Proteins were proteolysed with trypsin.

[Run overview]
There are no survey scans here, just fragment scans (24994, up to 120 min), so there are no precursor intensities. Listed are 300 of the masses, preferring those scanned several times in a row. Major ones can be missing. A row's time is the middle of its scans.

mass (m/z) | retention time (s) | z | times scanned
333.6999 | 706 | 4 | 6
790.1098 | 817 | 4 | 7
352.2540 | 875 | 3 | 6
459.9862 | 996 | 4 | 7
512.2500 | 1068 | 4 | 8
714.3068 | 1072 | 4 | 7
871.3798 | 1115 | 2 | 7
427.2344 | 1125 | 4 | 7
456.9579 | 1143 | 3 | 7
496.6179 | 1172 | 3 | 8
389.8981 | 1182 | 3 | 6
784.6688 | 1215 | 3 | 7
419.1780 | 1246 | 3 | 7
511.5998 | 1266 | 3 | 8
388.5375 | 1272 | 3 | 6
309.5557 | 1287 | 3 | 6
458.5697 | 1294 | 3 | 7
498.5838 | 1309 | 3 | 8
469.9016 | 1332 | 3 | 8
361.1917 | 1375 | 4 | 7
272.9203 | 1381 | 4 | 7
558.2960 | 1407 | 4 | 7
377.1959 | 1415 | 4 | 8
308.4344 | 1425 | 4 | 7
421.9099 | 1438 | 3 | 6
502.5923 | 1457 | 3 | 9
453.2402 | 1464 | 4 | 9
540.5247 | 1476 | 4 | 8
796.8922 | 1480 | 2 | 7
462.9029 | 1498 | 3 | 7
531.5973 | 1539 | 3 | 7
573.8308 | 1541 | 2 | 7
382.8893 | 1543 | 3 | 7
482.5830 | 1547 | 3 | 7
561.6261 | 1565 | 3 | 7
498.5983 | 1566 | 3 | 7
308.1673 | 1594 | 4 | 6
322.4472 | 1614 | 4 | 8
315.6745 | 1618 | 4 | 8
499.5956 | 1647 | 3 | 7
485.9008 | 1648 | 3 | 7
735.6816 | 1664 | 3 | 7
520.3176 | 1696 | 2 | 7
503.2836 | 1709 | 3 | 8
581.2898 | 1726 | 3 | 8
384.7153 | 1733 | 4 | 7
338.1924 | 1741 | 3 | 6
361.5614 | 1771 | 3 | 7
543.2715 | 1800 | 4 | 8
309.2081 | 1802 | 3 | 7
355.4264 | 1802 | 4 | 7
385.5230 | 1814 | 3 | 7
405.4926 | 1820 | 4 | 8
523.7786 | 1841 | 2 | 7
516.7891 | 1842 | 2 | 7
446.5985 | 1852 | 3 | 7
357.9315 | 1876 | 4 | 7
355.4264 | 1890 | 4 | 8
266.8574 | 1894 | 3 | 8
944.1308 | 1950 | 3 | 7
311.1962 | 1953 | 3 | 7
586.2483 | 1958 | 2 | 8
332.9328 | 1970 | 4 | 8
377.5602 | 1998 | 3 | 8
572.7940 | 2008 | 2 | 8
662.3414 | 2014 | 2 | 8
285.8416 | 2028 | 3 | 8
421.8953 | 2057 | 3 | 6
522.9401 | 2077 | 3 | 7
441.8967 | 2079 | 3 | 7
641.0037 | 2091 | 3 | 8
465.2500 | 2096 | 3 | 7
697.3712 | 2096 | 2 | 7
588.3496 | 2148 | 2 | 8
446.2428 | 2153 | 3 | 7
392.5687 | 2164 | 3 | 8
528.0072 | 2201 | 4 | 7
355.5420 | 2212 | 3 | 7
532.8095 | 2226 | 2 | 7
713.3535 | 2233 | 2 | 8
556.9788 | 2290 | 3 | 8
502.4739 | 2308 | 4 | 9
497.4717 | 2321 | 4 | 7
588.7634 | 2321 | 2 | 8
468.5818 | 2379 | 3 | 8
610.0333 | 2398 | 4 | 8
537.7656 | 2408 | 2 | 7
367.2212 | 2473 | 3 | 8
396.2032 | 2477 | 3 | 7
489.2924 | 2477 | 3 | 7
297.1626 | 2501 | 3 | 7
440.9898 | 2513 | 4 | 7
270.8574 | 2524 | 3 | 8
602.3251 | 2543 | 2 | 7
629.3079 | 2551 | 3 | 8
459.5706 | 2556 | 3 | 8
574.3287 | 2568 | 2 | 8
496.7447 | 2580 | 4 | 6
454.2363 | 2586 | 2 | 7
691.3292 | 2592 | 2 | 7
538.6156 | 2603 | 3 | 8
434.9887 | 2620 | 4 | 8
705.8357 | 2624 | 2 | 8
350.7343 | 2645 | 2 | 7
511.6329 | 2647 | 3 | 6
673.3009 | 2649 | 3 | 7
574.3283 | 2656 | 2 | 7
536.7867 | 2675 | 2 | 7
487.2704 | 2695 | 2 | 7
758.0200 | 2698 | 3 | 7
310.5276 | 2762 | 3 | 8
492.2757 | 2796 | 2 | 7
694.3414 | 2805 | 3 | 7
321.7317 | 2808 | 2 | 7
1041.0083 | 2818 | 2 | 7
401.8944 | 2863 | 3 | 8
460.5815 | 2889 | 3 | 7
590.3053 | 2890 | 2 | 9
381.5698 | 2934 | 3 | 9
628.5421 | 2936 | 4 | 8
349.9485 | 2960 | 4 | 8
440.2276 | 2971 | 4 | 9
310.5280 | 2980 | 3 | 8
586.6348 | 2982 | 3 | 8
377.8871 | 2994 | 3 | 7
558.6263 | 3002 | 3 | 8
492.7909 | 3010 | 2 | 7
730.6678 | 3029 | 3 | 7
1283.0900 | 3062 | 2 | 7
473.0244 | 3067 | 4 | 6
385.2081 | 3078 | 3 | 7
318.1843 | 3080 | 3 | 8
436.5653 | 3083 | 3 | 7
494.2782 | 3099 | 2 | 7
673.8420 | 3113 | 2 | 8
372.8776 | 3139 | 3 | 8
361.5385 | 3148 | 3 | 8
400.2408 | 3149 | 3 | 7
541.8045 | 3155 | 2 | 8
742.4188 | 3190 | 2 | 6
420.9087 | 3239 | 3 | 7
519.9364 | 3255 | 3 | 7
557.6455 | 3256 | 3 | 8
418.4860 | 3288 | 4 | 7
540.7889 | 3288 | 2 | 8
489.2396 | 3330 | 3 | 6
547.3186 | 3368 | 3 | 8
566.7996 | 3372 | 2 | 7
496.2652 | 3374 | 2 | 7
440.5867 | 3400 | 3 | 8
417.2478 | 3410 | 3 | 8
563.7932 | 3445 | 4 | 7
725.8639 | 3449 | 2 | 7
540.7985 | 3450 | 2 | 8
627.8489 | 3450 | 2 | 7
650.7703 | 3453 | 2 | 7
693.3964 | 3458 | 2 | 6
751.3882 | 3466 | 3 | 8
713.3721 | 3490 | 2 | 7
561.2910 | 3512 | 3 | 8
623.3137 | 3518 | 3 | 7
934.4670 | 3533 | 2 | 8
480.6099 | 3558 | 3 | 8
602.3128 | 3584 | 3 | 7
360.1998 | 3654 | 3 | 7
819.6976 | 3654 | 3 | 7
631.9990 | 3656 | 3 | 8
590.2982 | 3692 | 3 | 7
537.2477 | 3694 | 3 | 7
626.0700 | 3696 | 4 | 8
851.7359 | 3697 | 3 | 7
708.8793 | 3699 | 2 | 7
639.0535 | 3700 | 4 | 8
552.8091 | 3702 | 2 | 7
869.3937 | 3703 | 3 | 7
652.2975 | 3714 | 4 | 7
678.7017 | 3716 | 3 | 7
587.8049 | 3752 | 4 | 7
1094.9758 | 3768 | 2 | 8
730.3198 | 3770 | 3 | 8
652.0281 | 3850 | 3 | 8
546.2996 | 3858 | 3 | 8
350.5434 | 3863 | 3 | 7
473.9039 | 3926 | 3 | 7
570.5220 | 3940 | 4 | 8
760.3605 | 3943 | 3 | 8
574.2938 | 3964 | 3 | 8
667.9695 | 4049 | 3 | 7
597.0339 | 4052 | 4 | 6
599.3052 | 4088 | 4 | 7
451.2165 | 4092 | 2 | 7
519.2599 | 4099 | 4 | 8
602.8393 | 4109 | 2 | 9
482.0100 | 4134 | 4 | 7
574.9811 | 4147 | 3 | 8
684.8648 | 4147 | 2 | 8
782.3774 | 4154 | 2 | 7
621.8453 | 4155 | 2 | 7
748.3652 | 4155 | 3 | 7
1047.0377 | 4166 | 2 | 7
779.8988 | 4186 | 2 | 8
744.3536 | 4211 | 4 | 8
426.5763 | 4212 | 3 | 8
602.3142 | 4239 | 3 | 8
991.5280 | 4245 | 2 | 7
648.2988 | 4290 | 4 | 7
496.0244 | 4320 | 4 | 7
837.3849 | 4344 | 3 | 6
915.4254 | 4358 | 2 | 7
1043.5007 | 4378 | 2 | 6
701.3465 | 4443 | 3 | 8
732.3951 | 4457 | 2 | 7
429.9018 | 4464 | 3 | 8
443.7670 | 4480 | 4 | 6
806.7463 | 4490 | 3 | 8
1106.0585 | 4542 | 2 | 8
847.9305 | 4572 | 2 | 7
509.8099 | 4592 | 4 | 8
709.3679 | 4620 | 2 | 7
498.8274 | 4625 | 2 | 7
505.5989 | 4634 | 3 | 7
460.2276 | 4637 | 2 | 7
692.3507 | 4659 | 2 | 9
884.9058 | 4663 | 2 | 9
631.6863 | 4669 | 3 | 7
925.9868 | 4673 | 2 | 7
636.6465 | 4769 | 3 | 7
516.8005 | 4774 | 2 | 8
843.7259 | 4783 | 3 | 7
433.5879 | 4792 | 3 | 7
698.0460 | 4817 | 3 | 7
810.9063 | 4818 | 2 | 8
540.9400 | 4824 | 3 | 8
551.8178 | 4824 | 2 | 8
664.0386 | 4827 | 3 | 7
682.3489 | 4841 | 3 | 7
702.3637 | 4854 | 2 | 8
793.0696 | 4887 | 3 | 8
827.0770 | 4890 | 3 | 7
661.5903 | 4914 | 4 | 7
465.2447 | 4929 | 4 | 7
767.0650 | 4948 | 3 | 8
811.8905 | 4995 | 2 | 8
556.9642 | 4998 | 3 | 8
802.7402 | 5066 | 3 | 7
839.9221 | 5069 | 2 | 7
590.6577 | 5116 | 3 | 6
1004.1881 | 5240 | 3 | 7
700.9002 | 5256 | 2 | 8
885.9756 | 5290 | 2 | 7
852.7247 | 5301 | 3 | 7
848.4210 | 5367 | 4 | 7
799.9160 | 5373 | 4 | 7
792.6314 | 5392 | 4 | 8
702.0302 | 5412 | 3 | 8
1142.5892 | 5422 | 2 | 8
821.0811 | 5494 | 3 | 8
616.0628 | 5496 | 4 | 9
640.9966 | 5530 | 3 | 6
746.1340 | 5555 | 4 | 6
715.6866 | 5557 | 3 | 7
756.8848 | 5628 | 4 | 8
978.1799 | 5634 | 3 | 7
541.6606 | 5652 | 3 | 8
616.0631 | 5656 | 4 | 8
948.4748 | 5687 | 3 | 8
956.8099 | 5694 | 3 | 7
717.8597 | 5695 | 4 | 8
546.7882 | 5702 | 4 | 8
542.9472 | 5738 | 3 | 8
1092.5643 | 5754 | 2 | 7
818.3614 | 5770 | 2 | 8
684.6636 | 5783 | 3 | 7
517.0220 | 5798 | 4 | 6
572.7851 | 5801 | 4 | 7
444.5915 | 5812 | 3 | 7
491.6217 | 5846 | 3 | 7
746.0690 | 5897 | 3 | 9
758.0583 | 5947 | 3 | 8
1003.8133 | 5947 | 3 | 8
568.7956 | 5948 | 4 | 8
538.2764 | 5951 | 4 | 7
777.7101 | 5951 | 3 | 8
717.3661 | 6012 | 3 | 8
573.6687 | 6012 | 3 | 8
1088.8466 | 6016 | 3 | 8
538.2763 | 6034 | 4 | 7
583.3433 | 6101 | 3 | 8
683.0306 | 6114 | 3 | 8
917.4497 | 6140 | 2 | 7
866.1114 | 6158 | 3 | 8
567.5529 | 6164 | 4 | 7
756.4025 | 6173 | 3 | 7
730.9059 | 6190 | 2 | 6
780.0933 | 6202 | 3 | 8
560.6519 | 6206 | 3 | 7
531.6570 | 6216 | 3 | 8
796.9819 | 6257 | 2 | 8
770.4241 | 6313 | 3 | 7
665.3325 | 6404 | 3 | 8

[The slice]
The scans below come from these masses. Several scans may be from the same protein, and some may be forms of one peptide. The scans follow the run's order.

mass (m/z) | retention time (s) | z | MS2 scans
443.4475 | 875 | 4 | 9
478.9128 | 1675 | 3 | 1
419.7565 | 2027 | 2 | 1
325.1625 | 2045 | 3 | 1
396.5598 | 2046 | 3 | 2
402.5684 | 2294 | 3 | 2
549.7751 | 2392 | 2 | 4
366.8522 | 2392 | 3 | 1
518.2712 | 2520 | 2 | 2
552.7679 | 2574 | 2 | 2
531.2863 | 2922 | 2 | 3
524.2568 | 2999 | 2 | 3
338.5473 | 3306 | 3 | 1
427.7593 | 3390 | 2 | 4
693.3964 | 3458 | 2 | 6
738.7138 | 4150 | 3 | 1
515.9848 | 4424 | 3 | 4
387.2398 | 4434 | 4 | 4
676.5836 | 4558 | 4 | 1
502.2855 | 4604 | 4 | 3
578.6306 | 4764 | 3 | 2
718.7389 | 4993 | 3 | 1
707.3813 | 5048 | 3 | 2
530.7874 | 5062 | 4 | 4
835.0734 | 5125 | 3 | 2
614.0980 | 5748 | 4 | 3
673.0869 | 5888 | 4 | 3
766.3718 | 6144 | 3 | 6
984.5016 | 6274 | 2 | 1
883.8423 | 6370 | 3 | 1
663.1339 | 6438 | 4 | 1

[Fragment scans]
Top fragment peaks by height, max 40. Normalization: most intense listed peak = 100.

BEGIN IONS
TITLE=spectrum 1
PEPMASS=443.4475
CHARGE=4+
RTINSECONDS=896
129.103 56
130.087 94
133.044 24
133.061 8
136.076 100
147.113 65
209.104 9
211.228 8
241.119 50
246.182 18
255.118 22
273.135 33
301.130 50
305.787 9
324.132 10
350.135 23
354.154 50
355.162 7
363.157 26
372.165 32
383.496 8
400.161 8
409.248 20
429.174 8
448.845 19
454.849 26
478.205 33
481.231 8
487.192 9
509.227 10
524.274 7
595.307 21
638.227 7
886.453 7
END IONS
Fragment matches:
147.113 → y1
246.182 → y2
409.248 → y3
524.274 → y4
595.307 → y5
886.453 → y8
301.130 → b2
372.165 → b3
509.227 → b4
255.118 → b4^2
363.157 → b6^2
454.849 → b12^3
129.103 → y1-18
130.087 → y1-17
354.154 → b3-18
273.135 → a2
481.231 → a4
209.104 → internal-AH
324.132 → internal-HAD
350.135 → internal-ADY
478.205 → internal-PGHAD
487.192 → internal-HADY
133.044 → immonium C(cam)
136.076 → immonium Y
Ranking:
1. HYAHTDC(cam)PGHADYVK (confidence 99%)

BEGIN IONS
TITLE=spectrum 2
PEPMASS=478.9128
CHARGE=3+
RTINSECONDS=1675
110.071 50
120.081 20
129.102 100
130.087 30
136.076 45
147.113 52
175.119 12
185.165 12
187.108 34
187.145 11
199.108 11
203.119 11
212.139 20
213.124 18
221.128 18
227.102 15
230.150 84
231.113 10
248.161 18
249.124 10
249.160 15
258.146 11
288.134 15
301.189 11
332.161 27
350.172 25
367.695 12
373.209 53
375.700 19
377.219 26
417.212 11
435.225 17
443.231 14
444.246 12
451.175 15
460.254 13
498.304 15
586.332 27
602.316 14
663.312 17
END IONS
Fragment matches:
147.113 → y1
373.209 → y3
187.108 → y3^2
444.246 → y4
258.146 → y5^2
602.316 → y6
663.312 → b5
332.161 → b5^2
417.212 → b7^2
129.102 → y1-18
130.087 → y1-17
435.225 → y9-18^2
249.160 → a2
136.076 → immonium Y
Ranking:
1. LYDRDVASAAPEK (confidence 99%)

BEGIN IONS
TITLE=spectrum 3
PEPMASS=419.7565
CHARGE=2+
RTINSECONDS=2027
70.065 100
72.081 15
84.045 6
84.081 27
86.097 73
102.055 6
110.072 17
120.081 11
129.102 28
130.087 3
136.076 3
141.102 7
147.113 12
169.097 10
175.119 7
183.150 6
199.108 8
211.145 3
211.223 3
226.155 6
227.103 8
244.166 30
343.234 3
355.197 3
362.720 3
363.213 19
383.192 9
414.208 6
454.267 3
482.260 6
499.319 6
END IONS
Fragment matches:
147.113 → y1
244.166 → y2
343.234 → y3
499.319 → y5
363.213 → y7^2
211.145 → b2
129.102 → y1-18
130.087 → y1-17
226.155 → y2-18
183.150 → a2
199.108 → internal-PE-28
227.103 → internal-PE
383.192 → internal-PEGV
482.260 → internal-PEGVV
70.065 → immonium P
72.081 → immonium V
84.045 → immonium E-18
84.081 → immonium K-17
86.097 → immonium L/I
102.055 → immonium E
Ranking:
1. LPEGVVPK (confidence 90%)

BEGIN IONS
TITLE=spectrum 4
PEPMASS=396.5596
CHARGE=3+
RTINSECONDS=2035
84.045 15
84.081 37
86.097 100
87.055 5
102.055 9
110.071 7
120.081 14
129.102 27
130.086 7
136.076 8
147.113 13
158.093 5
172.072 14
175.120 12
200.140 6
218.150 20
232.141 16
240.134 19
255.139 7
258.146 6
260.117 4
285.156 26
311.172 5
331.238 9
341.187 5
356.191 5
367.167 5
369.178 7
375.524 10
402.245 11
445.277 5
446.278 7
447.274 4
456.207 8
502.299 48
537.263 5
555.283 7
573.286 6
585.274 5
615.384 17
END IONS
Fragment matches:
147.113 → y1
218.150 → y2
331.238 → y3
445.277 → y4
502.299 → y5
615.384 → y6
258.146 → b2
573.286 → b5
129.102 → y1-18
130.086 → y1-17
200.140 → y2-18
240.134 → b2-18
369.178 → b3-18
456.207 → b4-18
555.283 → b5-18
102.055 → a1
172.072 → internal-GN
285.156 → internal-LGN
356.191 → internal-GNLA
84.045 → immonium E-18
84.081 → immonium K-17
86.097 → immonium L/I
87.055 → immonium N
Ranking:
1. EKESVLGNLAK (confidence 99%)

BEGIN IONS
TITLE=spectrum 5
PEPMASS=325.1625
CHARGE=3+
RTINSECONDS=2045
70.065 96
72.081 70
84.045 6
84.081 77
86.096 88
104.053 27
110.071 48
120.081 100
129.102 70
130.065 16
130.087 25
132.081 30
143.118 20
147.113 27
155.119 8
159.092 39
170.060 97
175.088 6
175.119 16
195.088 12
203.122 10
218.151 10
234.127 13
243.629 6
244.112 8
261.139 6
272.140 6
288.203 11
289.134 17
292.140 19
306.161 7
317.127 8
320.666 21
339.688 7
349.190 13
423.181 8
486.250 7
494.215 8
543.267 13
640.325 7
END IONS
Fragment matches:
147.113 → y1
218.151 → y2
349.190 → y3
486.250 → y4
243.629 → y4^2
543.267 → y5
272.140 → y5^2
640.325 → y6
320.666 → y6^2
129.102 → y1-18
130.087 → y1-17
306.161 → a2
195.088 → internal-GH
292.140 → internal-PGH
423.181 → internal-PGHM
494.215 → internal-PGHMA
70.065 → immonium P
84.081 → immonium K-17
104.053 → immonium M
110.071 → immonium H
120.081 → immonium F
159.092 → immonium W
Ranking:
1. WFPGHMAK (confidence 99%)

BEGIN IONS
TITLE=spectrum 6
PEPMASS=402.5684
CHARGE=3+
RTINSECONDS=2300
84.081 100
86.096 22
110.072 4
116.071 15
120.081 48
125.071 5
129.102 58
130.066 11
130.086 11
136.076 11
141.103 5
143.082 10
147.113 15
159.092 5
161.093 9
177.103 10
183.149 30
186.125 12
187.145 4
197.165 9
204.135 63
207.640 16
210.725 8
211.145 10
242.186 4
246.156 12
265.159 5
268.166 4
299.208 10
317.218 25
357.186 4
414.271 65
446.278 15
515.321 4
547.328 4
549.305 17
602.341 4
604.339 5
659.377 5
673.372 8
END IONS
Fragment matches:
147.113 → y1
204.135 → y2
317.218 → y3
414.271 → y4
207.640 → y4^2
515.321 → y5
602.341 → y6
659.377 → y7
242.186 → b2
299.208 → b3
446.278 → b4
547.328 → b5
604.339 → b6
129.102 → y1-18
130.086 → y1-17
186.125 → y2-18
141.103 → b3-18^2
265.159 → b5-18^2
673.372 → b7-18
183.149 → internal-PI-28
211.145 → internal-PI
268.166 → internal-PIG
84.081 → immonium K-17
86.096 → immonium L/I
120.081 → immonium F
Ranking:
1. KLGFTGSTPIGK (confidence 99%)

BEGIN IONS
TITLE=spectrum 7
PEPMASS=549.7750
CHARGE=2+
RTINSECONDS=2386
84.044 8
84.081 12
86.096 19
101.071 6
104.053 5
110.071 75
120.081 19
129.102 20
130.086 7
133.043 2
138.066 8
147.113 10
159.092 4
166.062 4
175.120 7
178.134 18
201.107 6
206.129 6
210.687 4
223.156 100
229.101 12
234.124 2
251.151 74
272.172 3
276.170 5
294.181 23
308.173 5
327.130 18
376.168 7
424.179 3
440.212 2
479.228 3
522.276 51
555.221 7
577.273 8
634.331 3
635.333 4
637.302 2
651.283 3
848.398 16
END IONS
Fragment matches:
147.113 → y1
294.181 → y2
522.276 → y4
637.302 → y5
848.398 → y7
251.151 → b2
577.273 → b5
129.102 → y1-18
130.086 → y1-17
276.170 → y2-18
223.156 → a2
201.107 → internal-PM-28
229.101 → internal-PM
327.130 → internal-PND
376.168 → internal-PMF
440.212 → internal-LPND
555.221 → internal-PNDPM
84.081 → immonium K-17
86.096 → immonium L/I
104.053 → immonium M
110.071 → immonium H
120.081 → immonium F
Ranking:
1. HLPNDPMFK (confidence 99%)

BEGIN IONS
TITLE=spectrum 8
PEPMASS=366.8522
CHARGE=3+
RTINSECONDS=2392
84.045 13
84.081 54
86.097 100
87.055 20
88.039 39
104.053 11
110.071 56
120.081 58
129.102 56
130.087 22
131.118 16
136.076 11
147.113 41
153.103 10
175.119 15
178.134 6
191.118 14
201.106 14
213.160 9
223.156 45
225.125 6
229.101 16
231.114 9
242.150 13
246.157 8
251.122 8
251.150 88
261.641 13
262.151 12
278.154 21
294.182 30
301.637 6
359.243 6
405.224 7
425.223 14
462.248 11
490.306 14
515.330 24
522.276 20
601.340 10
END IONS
The same neutral mass as scan 7, at another charge and at about the same time. Recurring here: that scan's b2, y1, y2 and y4.
Fragment matches:
147.113 → y1
294.182 → y2
425.223 → y3
522.276 → y4
261.641 → y4^2
251.122 → y6^3
251.150 → b2
462.248 → b4
129.102 → y1-18
130.087 → y1-17
223.156 → a2
201.106 → internal-PM-28
229.101 → internal-PM
84.081 → immonium K-17
86.097 → immonium L/I
87.055 → immonium N
88.039 → immonium D
104.053 → immonium M
110.071 → immonium H
120.081 → immonium F
Ranking:
1. HLPNDPMFK (confidence 99%)

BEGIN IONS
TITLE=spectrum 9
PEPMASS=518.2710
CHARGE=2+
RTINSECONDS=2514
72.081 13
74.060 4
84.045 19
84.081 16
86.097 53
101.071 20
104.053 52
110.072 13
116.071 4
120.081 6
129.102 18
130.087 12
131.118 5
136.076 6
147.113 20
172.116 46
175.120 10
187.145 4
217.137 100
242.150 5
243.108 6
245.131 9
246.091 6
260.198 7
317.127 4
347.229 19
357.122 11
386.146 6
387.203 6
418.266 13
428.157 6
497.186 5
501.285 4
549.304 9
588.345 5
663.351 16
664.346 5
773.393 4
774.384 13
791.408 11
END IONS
Fragment matches:
147.113 → y1
260.198 → y2
347.229 → y3
418.266 → y4
549.304 → y5
663.351 → y6
791.408 → y7
245.131 → b2
129.102 → y1-18
130.087 → y1-17
773.393 → y7-18
774.384 → y7-17
387.203 → y7-18^2
217.137 → a2
242.150 → internal-LQ
243.108 → internal-QN
246.091 → internal-NM
317.127 → internal-NMA
84.045 → immonium Q-17
84.081 → immonium K-17
86.097 → immonium L/I
101.071 → immonium Q
104.053 → immonium M
Ranking:
1. MLQNMASIK (confidence 99%)

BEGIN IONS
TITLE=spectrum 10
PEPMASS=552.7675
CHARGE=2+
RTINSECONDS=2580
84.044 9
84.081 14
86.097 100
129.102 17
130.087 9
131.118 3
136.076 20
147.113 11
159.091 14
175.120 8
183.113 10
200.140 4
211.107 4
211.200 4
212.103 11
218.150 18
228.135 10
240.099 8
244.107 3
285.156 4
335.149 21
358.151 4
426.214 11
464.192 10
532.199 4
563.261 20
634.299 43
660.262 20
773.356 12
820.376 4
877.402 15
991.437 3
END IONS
Fragment matches:
175.120 → y1
335.149 → y2
464.192 → y3
563.261 → y4
634.299 → y5
820.376 → y6
877.402 → y7
991.437 → y8
228.135 → b2
285.156 → b3
211.107 → b2-17
200.140 → a2
244.107 → internal-GW
358.151 → internal-NGW
84.044 → immonium E-18
86.097 → immonium L/I
159.091 → immonium W
Ranking:
1. INGWAVEC(cam)R (confidence 99%)

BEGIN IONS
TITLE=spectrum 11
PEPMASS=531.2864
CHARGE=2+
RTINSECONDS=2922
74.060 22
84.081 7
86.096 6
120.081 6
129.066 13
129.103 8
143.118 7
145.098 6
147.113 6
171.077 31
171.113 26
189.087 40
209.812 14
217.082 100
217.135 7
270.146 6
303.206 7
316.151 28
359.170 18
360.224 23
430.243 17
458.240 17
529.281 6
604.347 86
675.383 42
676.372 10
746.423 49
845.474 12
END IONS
Fragment matches:
147.113 → y1
303.206 → y3
360.224 → y4
604.347 → y6
675.383 → y7
746.423 → y8
217.082 → b2
316.151 → b3
129.103 → y1-18
74.060 → a1
189.087 → a2
143.118 → internal-VA-28
171.113 → internal-VA
359.170 → internal-PFGG
458.240 → internal-PFGGV
84.081 → immonium K-17
120.081 → immonium F
Ranking:
1. TDVAAPFGGVK (confidence 99%)

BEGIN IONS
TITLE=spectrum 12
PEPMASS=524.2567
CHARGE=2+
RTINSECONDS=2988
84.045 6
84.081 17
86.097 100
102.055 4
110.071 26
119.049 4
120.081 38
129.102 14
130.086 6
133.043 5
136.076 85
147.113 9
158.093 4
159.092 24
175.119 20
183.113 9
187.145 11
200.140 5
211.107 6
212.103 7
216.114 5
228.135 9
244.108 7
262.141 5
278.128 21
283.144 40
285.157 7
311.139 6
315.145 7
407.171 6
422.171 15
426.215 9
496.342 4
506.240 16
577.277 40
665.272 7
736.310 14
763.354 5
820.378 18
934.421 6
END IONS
Against scan 10, the neutral mass is about 57.02 Da lighter. Shared peaks include scan 10's b2, b3 and y1. Shifted by that mass: that scan's y2 to 278.128, y3 to 407.171, y4 to 506.240, y5 to 577.277, y6 to 763.354.
Fragment matches:
175.119 → y1
278.128 → y2
407.171 → y3
506.240 → y4
577.277 → y5
763.354 → y6
820.378 → y7
934.421 → y8
228.135 → b2
285.157 → b3
158.093 → y1-17
211.107 → b2-17
200.140 → a2
216.114 → internal-GW-28
244.108 → internal-GW
315.145 → internal-GWA
84.045 → immonium E-18
86.097 → immonium L/I
102.055 → immonium E
159.092 → immonium W
Ranking:
1. INGWAVECR (confidence 99%)

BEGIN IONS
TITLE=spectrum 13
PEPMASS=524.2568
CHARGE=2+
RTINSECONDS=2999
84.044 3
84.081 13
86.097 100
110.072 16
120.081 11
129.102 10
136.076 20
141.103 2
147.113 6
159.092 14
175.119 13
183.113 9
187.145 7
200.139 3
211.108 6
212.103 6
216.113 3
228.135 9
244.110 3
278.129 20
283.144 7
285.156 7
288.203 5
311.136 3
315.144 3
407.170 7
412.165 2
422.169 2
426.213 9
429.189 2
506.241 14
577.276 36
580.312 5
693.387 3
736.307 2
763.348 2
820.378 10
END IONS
Same precursor as scan 12 and at about the same time. Shared peaks include that scan's b2, b3, y1, y2, y3, y4, y5 and y7.
Fragment matches:
175.119 → y1
278.129 → y2
407.170 → y3
506.241 → y4
577.276 → y5
820.378 → y7
228.135 → b2
285.156 → b3
211.108 → b2-17
200.139 → a2
216.113 → internal-GW-28
244.110 → internal-GW
315.144 → internal-GWA
429.189 → internal-NGWA
84.044 → immonium E-18
86.097 → immonium L/I
159.092 → immonium W
Ranking:
1. INGWAVECR (confidence 99%)

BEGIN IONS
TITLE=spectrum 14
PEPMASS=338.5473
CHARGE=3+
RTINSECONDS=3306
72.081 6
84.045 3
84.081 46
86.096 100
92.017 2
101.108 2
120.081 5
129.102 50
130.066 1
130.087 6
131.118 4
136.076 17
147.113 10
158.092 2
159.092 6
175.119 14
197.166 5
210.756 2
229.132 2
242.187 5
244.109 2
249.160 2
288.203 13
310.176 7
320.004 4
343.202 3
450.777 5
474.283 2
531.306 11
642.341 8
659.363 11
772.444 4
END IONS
Fragment matches:
175.119 → y1
288.203 → y2
474.283 → y3
531.306 → y4
659.363 → y5
772.444 → y6
450.777 → y7^2
242.187 → b2
158.092 → y1-17
229.132 → y3-17^2
642.341 → y5-17
244.109 → internal-GW
84.045 → immonium Q-17
84.081 → immonium K-17
86.096 → immonium L/I
101.108 → immonium K
159.092 → immonium W
Ranking:
1. IKIQGWIR (confidence 99%)

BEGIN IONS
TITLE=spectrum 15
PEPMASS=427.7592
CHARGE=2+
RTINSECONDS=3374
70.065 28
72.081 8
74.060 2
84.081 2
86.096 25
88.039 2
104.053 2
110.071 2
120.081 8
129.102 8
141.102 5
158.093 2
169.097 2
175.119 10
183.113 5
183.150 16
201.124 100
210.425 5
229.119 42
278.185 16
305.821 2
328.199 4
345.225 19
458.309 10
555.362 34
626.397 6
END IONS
Fragment matches:
175.119 → y1
345.225 → y3
458.309 → y4
555.362 → y5
278.185 → y5^2
626.397 → y6
229.119 → b2
158.093 → y1-17
328.199 → y3-17
88.039 → a1
201.124 → a2
141.102 → internal-AP-28
169.097 → internal-AP
70.065 → immonium P
86.096 → immonium L/I
Ranking:
1. DLAPIGIR (confidence 99%)

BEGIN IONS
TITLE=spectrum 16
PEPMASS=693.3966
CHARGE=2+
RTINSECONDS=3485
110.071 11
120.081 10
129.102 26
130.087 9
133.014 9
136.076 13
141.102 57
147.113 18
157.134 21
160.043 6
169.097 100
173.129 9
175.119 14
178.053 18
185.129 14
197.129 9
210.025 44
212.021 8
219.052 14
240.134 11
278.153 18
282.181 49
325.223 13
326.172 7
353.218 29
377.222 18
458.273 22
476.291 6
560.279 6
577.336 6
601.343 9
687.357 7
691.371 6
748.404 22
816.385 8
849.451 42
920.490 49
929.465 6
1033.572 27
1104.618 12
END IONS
Fragment matches:
147.113 → y1
278.153 → y2
377.222 → y3
476.291 → y4
577.336 → y5
748.404 → y7
849.451 → y8
920.490 → y9
1033.572 → y10
1104.618 → y11
185.129 → b2
282.181 → b3
353.218 → b4
129.102 → y1-18
130.087 → y1-17
157.134 → a2
325.223 → a4
141.102 → internal-AP-28
169.097 → internal-AP
240.134 → internal-APA
Ranking:
1. LAPALATGNTVVMK (confidence 99%)

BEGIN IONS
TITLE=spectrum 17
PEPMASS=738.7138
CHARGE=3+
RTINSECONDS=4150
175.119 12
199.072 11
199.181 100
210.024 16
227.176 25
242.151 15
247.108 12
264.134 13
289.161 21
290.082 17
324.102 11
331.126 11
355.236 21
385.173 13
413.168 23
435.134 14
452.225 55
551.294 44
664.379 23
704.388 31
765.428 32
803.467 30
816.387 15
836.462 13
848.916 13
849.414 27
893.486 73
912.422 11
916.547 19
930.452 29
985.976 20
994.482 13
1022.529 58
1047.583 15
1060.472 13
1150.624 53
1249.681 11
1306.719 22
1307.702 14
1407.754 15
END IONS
Fragment matches:
175.119 → y1
289.161 → y3
452.225 → y4
551.294 → y5
664.379 → y6
765.428 → y7
836.462 → y8
893.486 → y9
1022.529 → y10
1150.624 → y11
1249.681 → y12
1306.719 → y13
1407.754 → y14
704.388 → y14^2
848.916 → y16^2
930.452 → y17^2
994.482 → y18^2
227.176 → b2
355.236 → b3
985.976 → y18-17^2
199.181 → a2
242.151 → internal-LQ
290.082 → internal-C(cam)E
324.102 → internal-YC(cam)
849.414 → y16^2 13C
Ranking:
1. LLQYC(cam)ETGVKEGATLVYGGR (confidence 99%)

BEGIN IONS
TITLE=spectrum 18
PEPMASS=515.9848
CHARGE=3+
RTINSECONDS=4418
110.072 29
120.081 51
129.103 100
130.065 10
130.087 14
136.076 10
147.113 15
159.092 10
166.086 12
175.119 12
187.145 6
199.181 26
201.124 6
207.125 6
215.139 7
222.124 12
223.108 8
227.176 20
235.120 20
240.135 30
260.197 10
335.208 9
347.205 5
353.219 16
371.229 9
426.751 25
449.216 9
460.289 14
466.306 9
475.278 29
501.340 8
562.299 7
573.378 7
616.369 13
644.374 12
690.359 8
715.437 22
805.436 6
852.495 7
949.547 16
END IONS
Fragment matches:
147.113 → y1
260.197 → y2
501.340 → y4
616.369 → y5
715.437 → y6
852.495 → y7
426.751 → y7^2
949.547 → y8
475.278 → y8^2
371.229 → b3
129.103 → y1-18
130.087 → y1-17
240.135 → b2-18
353.219 → b3-18
466.306 → b4-18
449.216 → internal-PHVD
562.299 → internal-PHVDI
690.359 → internal-PHVDIQ
110.072 → immonium H
Ranking:
1. EKLILPHVDIQLK (confidence 99%)

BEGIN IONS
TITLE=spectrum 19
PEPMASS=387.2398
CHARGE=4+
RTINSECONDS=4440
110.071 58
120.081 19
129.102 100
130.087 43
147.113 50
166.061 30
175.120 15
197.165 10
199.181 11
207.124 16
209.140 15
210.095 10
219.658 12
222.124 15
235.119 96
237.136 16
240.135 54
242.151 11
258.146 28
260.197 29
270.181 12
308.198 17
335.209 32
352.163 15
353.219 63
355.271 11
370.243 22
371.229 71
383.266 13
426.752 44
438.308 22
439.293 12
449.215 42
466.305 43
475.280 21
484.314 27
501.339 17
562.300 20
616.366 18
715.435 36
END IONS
The same neutral mass as scan 18, at another charge and at about the same time. Recurring here: that scan's b3, y1, y2, y4, y5, y6, y7^2 and y8^2.
Fragment matches:
147.113 → y1
260.197 → y2
501.339 → y4
616.366 → y5
715.435 → y6
426.752 → y7^2
475.280 → y8^2
258.146 → b2
371.229 → b3
484.314 → b4
129.102 → y1-18
130.087 → y1-17
370.243 → y3-18
240.135 → b2-18
353.219 → b3-18
466.305 → b4-18
207.124 → internal-PH-28
209.140 → internal-HV-28
235.119 → internal-PH
237.136 → internal-HV
242.151 → internal-IQ
352.163 → internal-HVD
355.271 → internal-KLI
449.215 → internal-PHVD
562.300 → internal-PHVDI
110.071 → immonium H
Ranking:
1. EKLILPHVDIQLK (confidence 99%)

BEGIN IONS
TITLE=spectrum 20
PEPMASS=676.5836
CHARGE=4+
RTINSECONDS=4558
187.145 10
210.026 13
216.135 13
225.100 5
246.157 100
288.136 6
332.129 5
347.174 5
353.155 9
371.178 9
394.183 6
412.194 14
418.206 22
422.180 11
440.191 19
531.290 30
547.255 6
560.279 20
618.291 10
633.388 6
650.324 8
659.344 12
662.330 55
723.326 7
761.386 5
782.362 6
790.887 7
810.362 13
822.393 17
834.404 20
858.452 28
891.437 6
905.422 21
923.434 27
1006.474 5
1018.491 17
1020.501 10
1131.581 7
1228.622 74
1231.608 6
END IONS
Fragment matches:
246.157 → y2
418.206 → y4
531.290 → y5
662.330 → y6
858.452 → y8
1018.491 → y9
1131.581 → y10
1228.622 → y11
790.887 → y15^2
834.404 → y16^2
216.135 → b2
347.174 → b3
547.255 → b5
618.291 → b6
822.393 → b8
923.434 → b9
905.422 → b9-18
225.100 → internal-SH
332.129 → internal-MEA
353.155 → internal-GASH
371.178 → internal-PIC(cam)
Ranking:
1. SKMEAAGFTISGASHPIC(cam)PVMLGDAR (confidence 99%)

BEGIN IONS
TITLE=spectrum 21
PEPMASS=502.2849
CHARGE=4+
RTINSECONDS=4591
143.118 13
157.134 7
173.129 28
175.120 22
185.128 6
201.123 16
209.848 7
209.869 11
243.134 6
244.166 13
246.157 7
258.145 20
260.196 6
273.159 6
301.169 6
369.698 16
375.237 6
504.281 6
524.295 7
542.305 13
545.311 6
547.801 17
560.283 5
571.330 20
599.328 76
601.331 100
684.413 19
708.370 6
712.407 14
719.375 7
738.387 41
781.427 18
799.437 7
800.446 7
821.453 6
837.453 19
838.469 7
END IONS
Fragment matches:
175.120 → y1
375.237 → y3
504.281 → y4
601.331 → y5
301.169 → y5^2
738.387 → y6
369.698 → y6^2
837.453 → y7
547.801 → y10^2
542.305 → b6
599.328 → b7
712.407 → b8
799.437 → b9
524.295 → b6-18
781.427 → b9-18
571.330 → a7
684.413 → a8
173.129 → internal-LS-28
201.123 → internal-LS
243.134 → internal-EL
258.145 → internal-LGS
800.446 → b9 13C
Ranking:
1. RAGLGSGLSLSGLVHPELSR (confidence 99%)

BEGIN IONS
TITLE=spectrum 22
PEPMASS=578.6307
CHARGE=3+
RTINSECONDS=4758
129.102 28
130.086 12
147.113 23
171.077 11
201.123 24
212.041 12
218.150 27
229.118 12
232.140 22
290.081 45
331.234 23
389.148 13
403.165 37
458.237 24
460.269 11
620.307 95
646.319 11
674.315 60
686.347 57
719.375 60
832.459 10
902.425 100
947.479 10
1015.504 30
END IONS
Fragment matches:
147.113 → y1
218.150 → y2
331.234 → y3
460.269 → y4
620.307 → y5
719.375 → y6
832.459 → y7
947.479 → y8
674.315 → b6
902.425 → b8
1015.504 → b9
129.102 → y1-18
130.086 → y1-17
201.123 → y2-17
646.319 → a6
229.118 → internal-ID
290.081 → internal-C(cam)E
389.148 → internal-VC(cam)E
403.165 → internal-C(cam)EL
458.237 → internal-TRAE
Ranking:
1. TDTRAEIDLVC(cam)ELAK (confidence 99%)

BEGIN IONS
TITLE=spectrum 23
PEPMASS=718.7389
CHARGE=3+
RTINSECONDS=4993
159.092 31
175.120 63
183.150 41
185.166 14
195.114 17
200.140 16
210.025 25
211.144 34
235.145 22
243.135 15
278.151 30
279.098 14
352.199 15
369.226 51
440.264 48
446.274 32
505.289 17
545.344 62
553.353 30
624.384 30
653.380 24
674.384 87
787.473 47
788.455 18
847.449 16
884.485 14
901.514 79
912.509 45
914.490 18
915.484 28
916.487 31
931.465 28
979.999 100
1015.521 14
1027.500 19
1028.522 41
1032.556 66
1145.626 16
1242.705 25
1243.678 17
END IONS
Fragment matches:
175.120 → y1
446.274 → y4
545.344 → y5
674.384 → y6
787.473 → y7
901.514 → y8
1032.556 → y9
1145.626 → y10
1242.705 → y11
200.140 → b2
912.509 → b8
505.289 → b9^2
884.485 → y8-17
1015.521 → y9-17
183.150 → internal-PL-28
211.144 → internal-PL
243.135 → internal-LE
Ranking:
1. KADKQVLEPLMNLEVTVAR (confidence 99%)
Further peaks fit a co-eluting peptide: LLNQPNVYALGDC(cam)AAIAPPR (3+), giving y3 369.226, y4 440.264, y6 624.384, y10 1027.500

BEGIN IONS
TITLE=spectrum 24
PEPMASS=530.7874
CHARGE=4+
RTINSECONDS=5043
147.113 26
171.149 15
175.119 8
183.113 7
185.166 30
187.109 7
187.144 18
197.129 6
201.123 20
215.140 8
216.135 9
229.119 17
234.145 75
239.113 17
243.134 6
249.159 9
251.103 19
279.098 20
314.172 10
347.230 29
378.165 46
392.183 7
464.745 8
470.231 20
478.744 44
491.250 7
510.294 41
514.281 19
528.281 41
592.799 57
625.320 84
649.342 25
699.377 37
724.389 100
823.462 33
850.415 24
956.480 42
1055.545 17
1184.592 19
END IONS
Fragment matches:
147.113 → y1
234.145 → y2
347.230 → y3
510.294 → y4
625.320 → y5
724.389 → y6
823.462 → y7
699.377 → b6
956.480 → b8
478.744 → b8^2
1055.545 → b9
528.281 → b9^2
1184.592 → b10
592.799 → b10^2
649.342 → b11^2
216.135 → y2-18
470.231 → b8-17^2
183.113 → internal-IS-18
201.123 → internal-IS
215.140 → internal-EL-28
229.119 → internal-EV
243.134 → internal-EL
251.103 → internal-DY-28
279.098 → internal-DY
314.172 → internal-VVD
378.165 → internal-VDY
392.183 → internal-DYI
491.250 → internal-VDYI
Ranking:
1. KLRGEDQEVELVVDYISK (confidence 99%)

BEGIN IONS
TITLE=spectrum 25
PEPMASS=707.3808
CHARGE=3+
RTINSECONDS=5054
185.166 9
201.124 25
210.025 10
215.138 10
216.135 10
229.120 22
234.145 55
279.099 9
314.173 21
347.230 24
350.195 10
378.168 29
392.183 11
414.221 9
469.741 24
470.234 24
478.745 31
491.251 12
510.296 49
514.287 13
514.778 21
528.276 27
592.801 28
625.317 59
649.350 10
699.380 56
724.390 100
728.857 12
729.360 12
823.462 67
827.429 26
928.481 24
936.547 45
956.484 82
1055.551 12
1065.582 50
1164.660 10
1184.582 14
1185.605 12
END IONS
The same neutral mass as scan 24, in a different charge state and at about the same time. Shared peaks include that scan's b10^2, b11^2, y2, y3, y4, y5, y6 and y7.
Fragment matches:
234.145 → y2
347.230 → y3
510.296 → y4
625.317 → y5
724.390 → y6
823.462 → y7
936.547 → y8
1065.582 → y9
1164.660 → y10
699.380 → b6
350.195 → b6^2
827.429 → b7
414.221 → b7^2
956.484 → b8
478.745 → b8^2
1055.551 → b9
528.276 → b9^2
1184.582 → b10
592.801 → b10^2
649.350 → b11^2
216.135 → y2-18
469.741 → b8-18^2
470.234 → b8-17^2
928.481 → a8
201.124 → internal-IS
229.120 → internal-EV
279.099 → internal-DY
314.173 → internal-VVD
378.168 → internal-VDY
392.183 → internal-DYI
491.251 → internal-VDYI
Ranking:
1. KLRGEDQEVELVVDYISK (confidence 99%)

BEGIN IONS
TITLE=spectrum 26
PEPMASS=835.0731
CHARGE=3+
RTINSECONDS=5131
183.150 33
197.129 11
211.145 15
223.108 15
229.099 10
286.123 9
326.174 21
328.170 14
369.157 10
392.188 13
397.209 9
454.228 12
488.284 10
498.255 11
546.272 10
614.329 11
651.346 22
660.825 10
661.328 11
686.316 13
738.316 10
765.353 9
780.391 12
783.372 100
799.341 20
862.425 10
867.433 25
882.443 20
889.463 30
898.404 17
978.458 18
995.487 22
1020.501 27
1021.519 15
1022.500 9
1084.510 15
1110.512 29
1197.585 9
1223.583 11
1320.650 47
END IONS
Fragment matches:
488.284 → y4
651.346 → y5
326.174 → y5^2
780.391 → y6
867.433 → y7
995.487 → y8
1110.512 → y9
1223.583 → y10
1320.650 → y11
660.825 → y11^2
614.329 → b6
889.463 → b9
1020.501 → b10
862.425 → b16^2
978.458 → y8-17
183.150 → internal-PL-28
211.145 → internal-PL
328.170 → internal-PMV
454.228 → internal-PLDQ
546.272 → internal-PMVFA
661.328 → y11^2 13C
Ranking:
1. SAKPMVFAGMYPLDQSEYNNLK (confidence 99%)

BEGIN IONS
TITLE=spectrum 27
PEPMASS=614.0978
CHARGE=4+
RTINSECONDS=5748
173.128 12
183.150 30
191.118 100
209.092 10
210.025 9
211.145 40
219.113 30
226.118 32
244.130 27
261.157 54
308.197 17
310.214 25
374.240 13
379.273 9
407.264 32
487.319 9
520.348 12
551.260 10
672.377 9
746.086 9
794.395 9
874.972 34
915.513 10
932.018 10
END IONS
Fragment matches:
261.157 → y2
374.240 → y3
487.319 → y4
672.377 → y11^2
219.113 → b2
244.130 → y2-17
191.118 → a2
183.150 → internal-PL-28
211.145 → internal-PL
308.197 → internal-PPL
310.214 → internal-PLV
407.264 → internal-PPLV
520.348 → internal-PPLVI
Ranking:
1. FAPPLVIKEDELRESIEIINK (confidence 90%)

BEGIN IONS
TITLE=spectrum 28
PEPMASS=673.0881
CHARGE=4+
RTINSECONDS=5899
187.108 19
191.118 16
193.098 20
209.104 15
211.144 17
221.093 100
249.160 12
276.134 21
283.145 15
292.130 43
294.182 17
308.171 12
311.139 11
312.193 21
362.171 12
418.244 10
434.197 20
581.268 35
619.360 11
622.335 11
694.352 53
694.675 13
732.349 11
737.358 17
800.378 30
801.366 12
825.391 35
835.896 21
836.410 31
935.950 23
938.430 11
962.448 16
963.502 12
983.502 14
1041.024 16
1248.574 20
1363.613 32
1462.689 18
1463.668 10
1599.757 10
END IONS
Fragment matches:
434.197 → y4
581.268 → y5
694.352 → y6
825.391 → y7
962.448 → y8
1248.574 → y11
1363.613 → y12
1462.689 → y13
1599.757 → y14
800.378 → y14^2
835.896 → y15^2
935.950 → y17^2
1041.024 → y19^2
221.093 → b2
292.130 → b3
983.502 → y18-18^2
193.098 → a2
209.104 → internal-AH
211.144 → internal-LP
276.134 → internal-GAF
294.182 → internal-PIT-18
308.171 → internal-VAH
312.193 → internal-PIT
619.360 → internal-PITVAH
Ranking:
1. YGAFGLPITVAHVDGQTHMLFGSDR (confidence 99%)

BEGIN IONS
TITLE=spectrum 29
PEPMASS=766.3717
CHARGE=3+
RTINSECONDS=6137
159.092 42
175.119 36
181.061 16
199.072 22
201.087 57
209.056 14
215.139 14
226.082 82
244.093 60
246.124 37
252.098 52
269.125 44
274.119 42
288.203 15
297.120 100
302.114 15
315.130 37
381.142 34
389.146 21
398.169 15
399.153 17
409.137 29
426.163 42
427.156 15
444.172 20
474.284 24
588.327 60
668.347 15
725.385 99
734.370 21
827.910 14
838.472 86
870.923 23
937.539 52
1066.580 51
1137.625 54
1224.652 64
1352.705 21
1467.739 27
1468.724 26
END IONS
Fragment matches:
175.119 → y1
288.203 → y2
474.284 → y3
588.327 → y4
725.385 → y5
838.472 → y6
937.539 → y7
1066.580 → y8
1137.625 → y9
1224.652 → y10
1352.705 → y11
1467.739 → y12
734.370 → y12^2
870.923 → y14^2
244.093 → b2
315.130 → b3
444.172 → b4
668.347 → y11-17^2
226.082 → b2-18
297.120 → b3-18
426.163 → b4-18
201.087 → internal-AE
246.124 → internal-SW-28
274.119 → internal-SW
302.114 → internal-WD
389.146 → internal-SWD
159.092 → immonium W
Ranking:
1. ENAEISWDQSAEVLHNWIR (confidence 99%)

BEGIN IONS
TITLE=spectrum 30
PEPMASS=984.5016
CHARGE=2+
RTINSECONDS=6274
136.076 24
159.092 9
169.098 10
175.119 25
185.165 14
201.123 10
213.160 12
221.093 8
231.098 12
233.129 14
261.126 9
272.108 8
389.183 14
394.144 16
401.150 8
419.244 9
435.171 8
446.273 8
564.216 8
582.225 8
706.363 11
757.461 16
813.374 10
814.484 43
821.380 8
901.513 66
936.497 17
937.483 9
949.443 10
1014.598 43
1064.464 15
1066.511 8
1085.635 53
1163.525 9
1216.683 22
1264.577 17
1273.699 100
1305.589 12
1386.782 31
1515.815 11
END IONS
Fragment matches:
175.119 → y1
446.273 → y4
757.461 → y7
814.484 → y8
901.513 → y9
1014.598 → y10
1085.635 → y11
1216.683 → y12
1273.699 → y13
1386.782 → y14
1515.815 → y15
221.093 → b2
582.225 → b5
435.171 → b4-18
564.216 → b5-18
201.123 → internal-LS
231.098 → internal-TE
136.076 → immonium Y
Ranking:
1. YGMTEIGMALSGPLTTAVR (confidence 99%)

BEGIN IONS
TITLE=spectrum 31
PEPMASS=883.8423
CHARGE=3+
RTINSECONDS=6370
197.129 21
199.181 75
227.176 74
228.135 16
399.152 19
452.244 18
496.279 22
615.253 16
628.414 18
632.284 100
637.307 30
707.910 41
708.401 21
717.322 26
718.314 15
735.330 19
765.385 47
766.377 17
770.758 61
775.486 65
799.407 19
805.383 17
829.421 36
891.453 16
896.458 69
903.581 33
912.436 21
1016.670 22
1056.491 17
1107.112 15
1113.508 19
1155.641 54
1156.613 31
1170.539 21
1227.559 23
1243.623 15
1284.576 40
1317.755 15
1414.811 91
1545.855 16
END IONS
Fragment matches:
628.414 → y5
775.486 → y6
903.581 → y7
1016.670 → y8
1317.755 → y11
1414.811 → y12
707.910 → y12^2
1545.855 → y13
1107.112 → y19^2
1155.641 → y20^2
770.758 → y20^3
227.176 → b2
199.181 → a2
399.152 → internal-PGED
Ranking:
1. IILPPEKELAMPGEDLKFNLILR (confidence 90%)

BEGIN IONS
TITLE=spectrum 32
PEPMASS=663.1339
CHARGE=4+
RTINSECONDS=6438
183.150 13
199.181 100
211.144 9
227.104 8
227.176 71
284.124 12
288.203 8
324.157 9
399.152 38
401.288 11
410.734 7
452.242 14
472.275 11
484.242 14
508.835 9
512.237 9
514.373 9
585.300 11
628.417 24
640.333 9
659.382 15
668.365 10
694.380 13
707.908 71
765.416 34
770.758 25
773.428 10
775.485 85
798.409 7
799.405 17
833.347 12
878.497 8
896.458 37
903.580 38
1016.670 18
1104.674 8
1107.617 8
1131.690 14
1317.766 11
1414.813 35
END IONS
Same neutral mass as scan 31, in a different charge state. The peaks in common include that scan's y5, y6, y7, y8, y11, y12, y12^2 and y20^3.
Fragment matches:
288.203 → y2
401.288 → y3
514.373 → y4
628.417 → y5
775.485 → y6
903.580 → y7
1016.670 → y8
508.835 → y8^2
1131.690 → y9
1317.766 → y11
659.382 → y11^2
1414.813 → y12
707.908 → y12^2
472.275 → y12^3
773.428 → y13^2
770.758 → y20^3
227.176 → b2
1104.674 → b10
199.181 → a2
183.150 → internal-LP-28
211.144 → internal-LP
227.104 → internal-PE
284.124 → internal-PGE
324.157 → internal-PPE
399.152 → internal-PGED
484.242 → internal-PEKE
512.237 → internal-PGEDL
640.333 → internal-PGEDLK
668.365 → internal-PEKELA
694.380 → internal-PPEKEL
Ranking:
1. IILPPEKELAMPGEDLKFNLILR (confidence 99%)

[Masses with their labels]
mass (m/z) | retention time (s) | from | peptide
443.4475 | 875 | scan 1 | HYAHTDC(cam)PGHADYVK
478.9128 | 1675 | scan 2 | LYDRDVASAAPEK
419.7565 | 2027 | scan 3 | LPEGVVPK
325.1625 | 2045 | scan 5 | WFPGHMAK
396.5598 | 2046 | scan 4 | EKESVLGNLAK
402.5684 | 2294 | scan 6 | KLGFTGSTPIGK
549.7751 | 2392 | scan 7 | HLPNDPMFK
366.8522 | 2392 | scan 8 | HLPNDPMFK
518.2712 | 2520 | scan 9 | MLQNMASIK
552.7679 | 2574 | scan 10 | INGWAVEC(cam)R
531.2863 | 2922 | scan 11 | TDVAAPFGGVK
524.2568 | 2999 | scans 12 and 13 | INGWAVECR
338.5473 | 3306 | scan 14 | IKIQGWIR
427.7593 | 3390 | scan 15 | DLAPIGIR
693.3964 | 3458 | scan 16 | LAPALATGNTVVMK
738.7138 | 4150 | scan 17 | LLQYC(cam)ETGVKEGATLVYGGR
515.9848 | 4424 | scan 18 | EKLILPHVDIQLK
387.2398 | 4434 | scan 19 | EKLILPHVDIQLK
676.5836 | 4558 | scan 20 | SKMEAAGFTISGASHPIC(cam)PVMLGDAR
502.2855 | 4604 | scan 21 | RAGLGSGLSLSGLVHPELSR
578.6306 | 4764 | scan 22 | TDTRAEIDLVC(cam)ELAK
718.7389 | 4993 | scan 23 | KADKQVLEPLMNLEVTVAR
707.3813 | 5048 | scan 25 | KLRGEDQEVELVVDYISK
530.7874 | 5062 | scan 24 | KLRGEDQEVELVVDYISK
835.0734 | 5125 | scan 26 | SAKPMVFAGMYPLDQSEYNNLK
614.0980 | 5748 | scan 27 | FAPPLVIKEDELRESIEIINK
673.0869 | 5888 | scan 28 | YGAFGLPITVAHVDGQTHMLFGSDR
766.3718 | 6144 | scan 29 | ENAEISWDQSAEVLHNWIR
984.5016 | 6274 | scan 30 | YGMTEIGMALSGPLTTAVR
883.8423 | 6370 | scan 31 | IILPPEKELAMPGEDLKFNLILR
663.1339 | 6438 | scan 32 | IILPPEKELAMPGEDLKFNLILR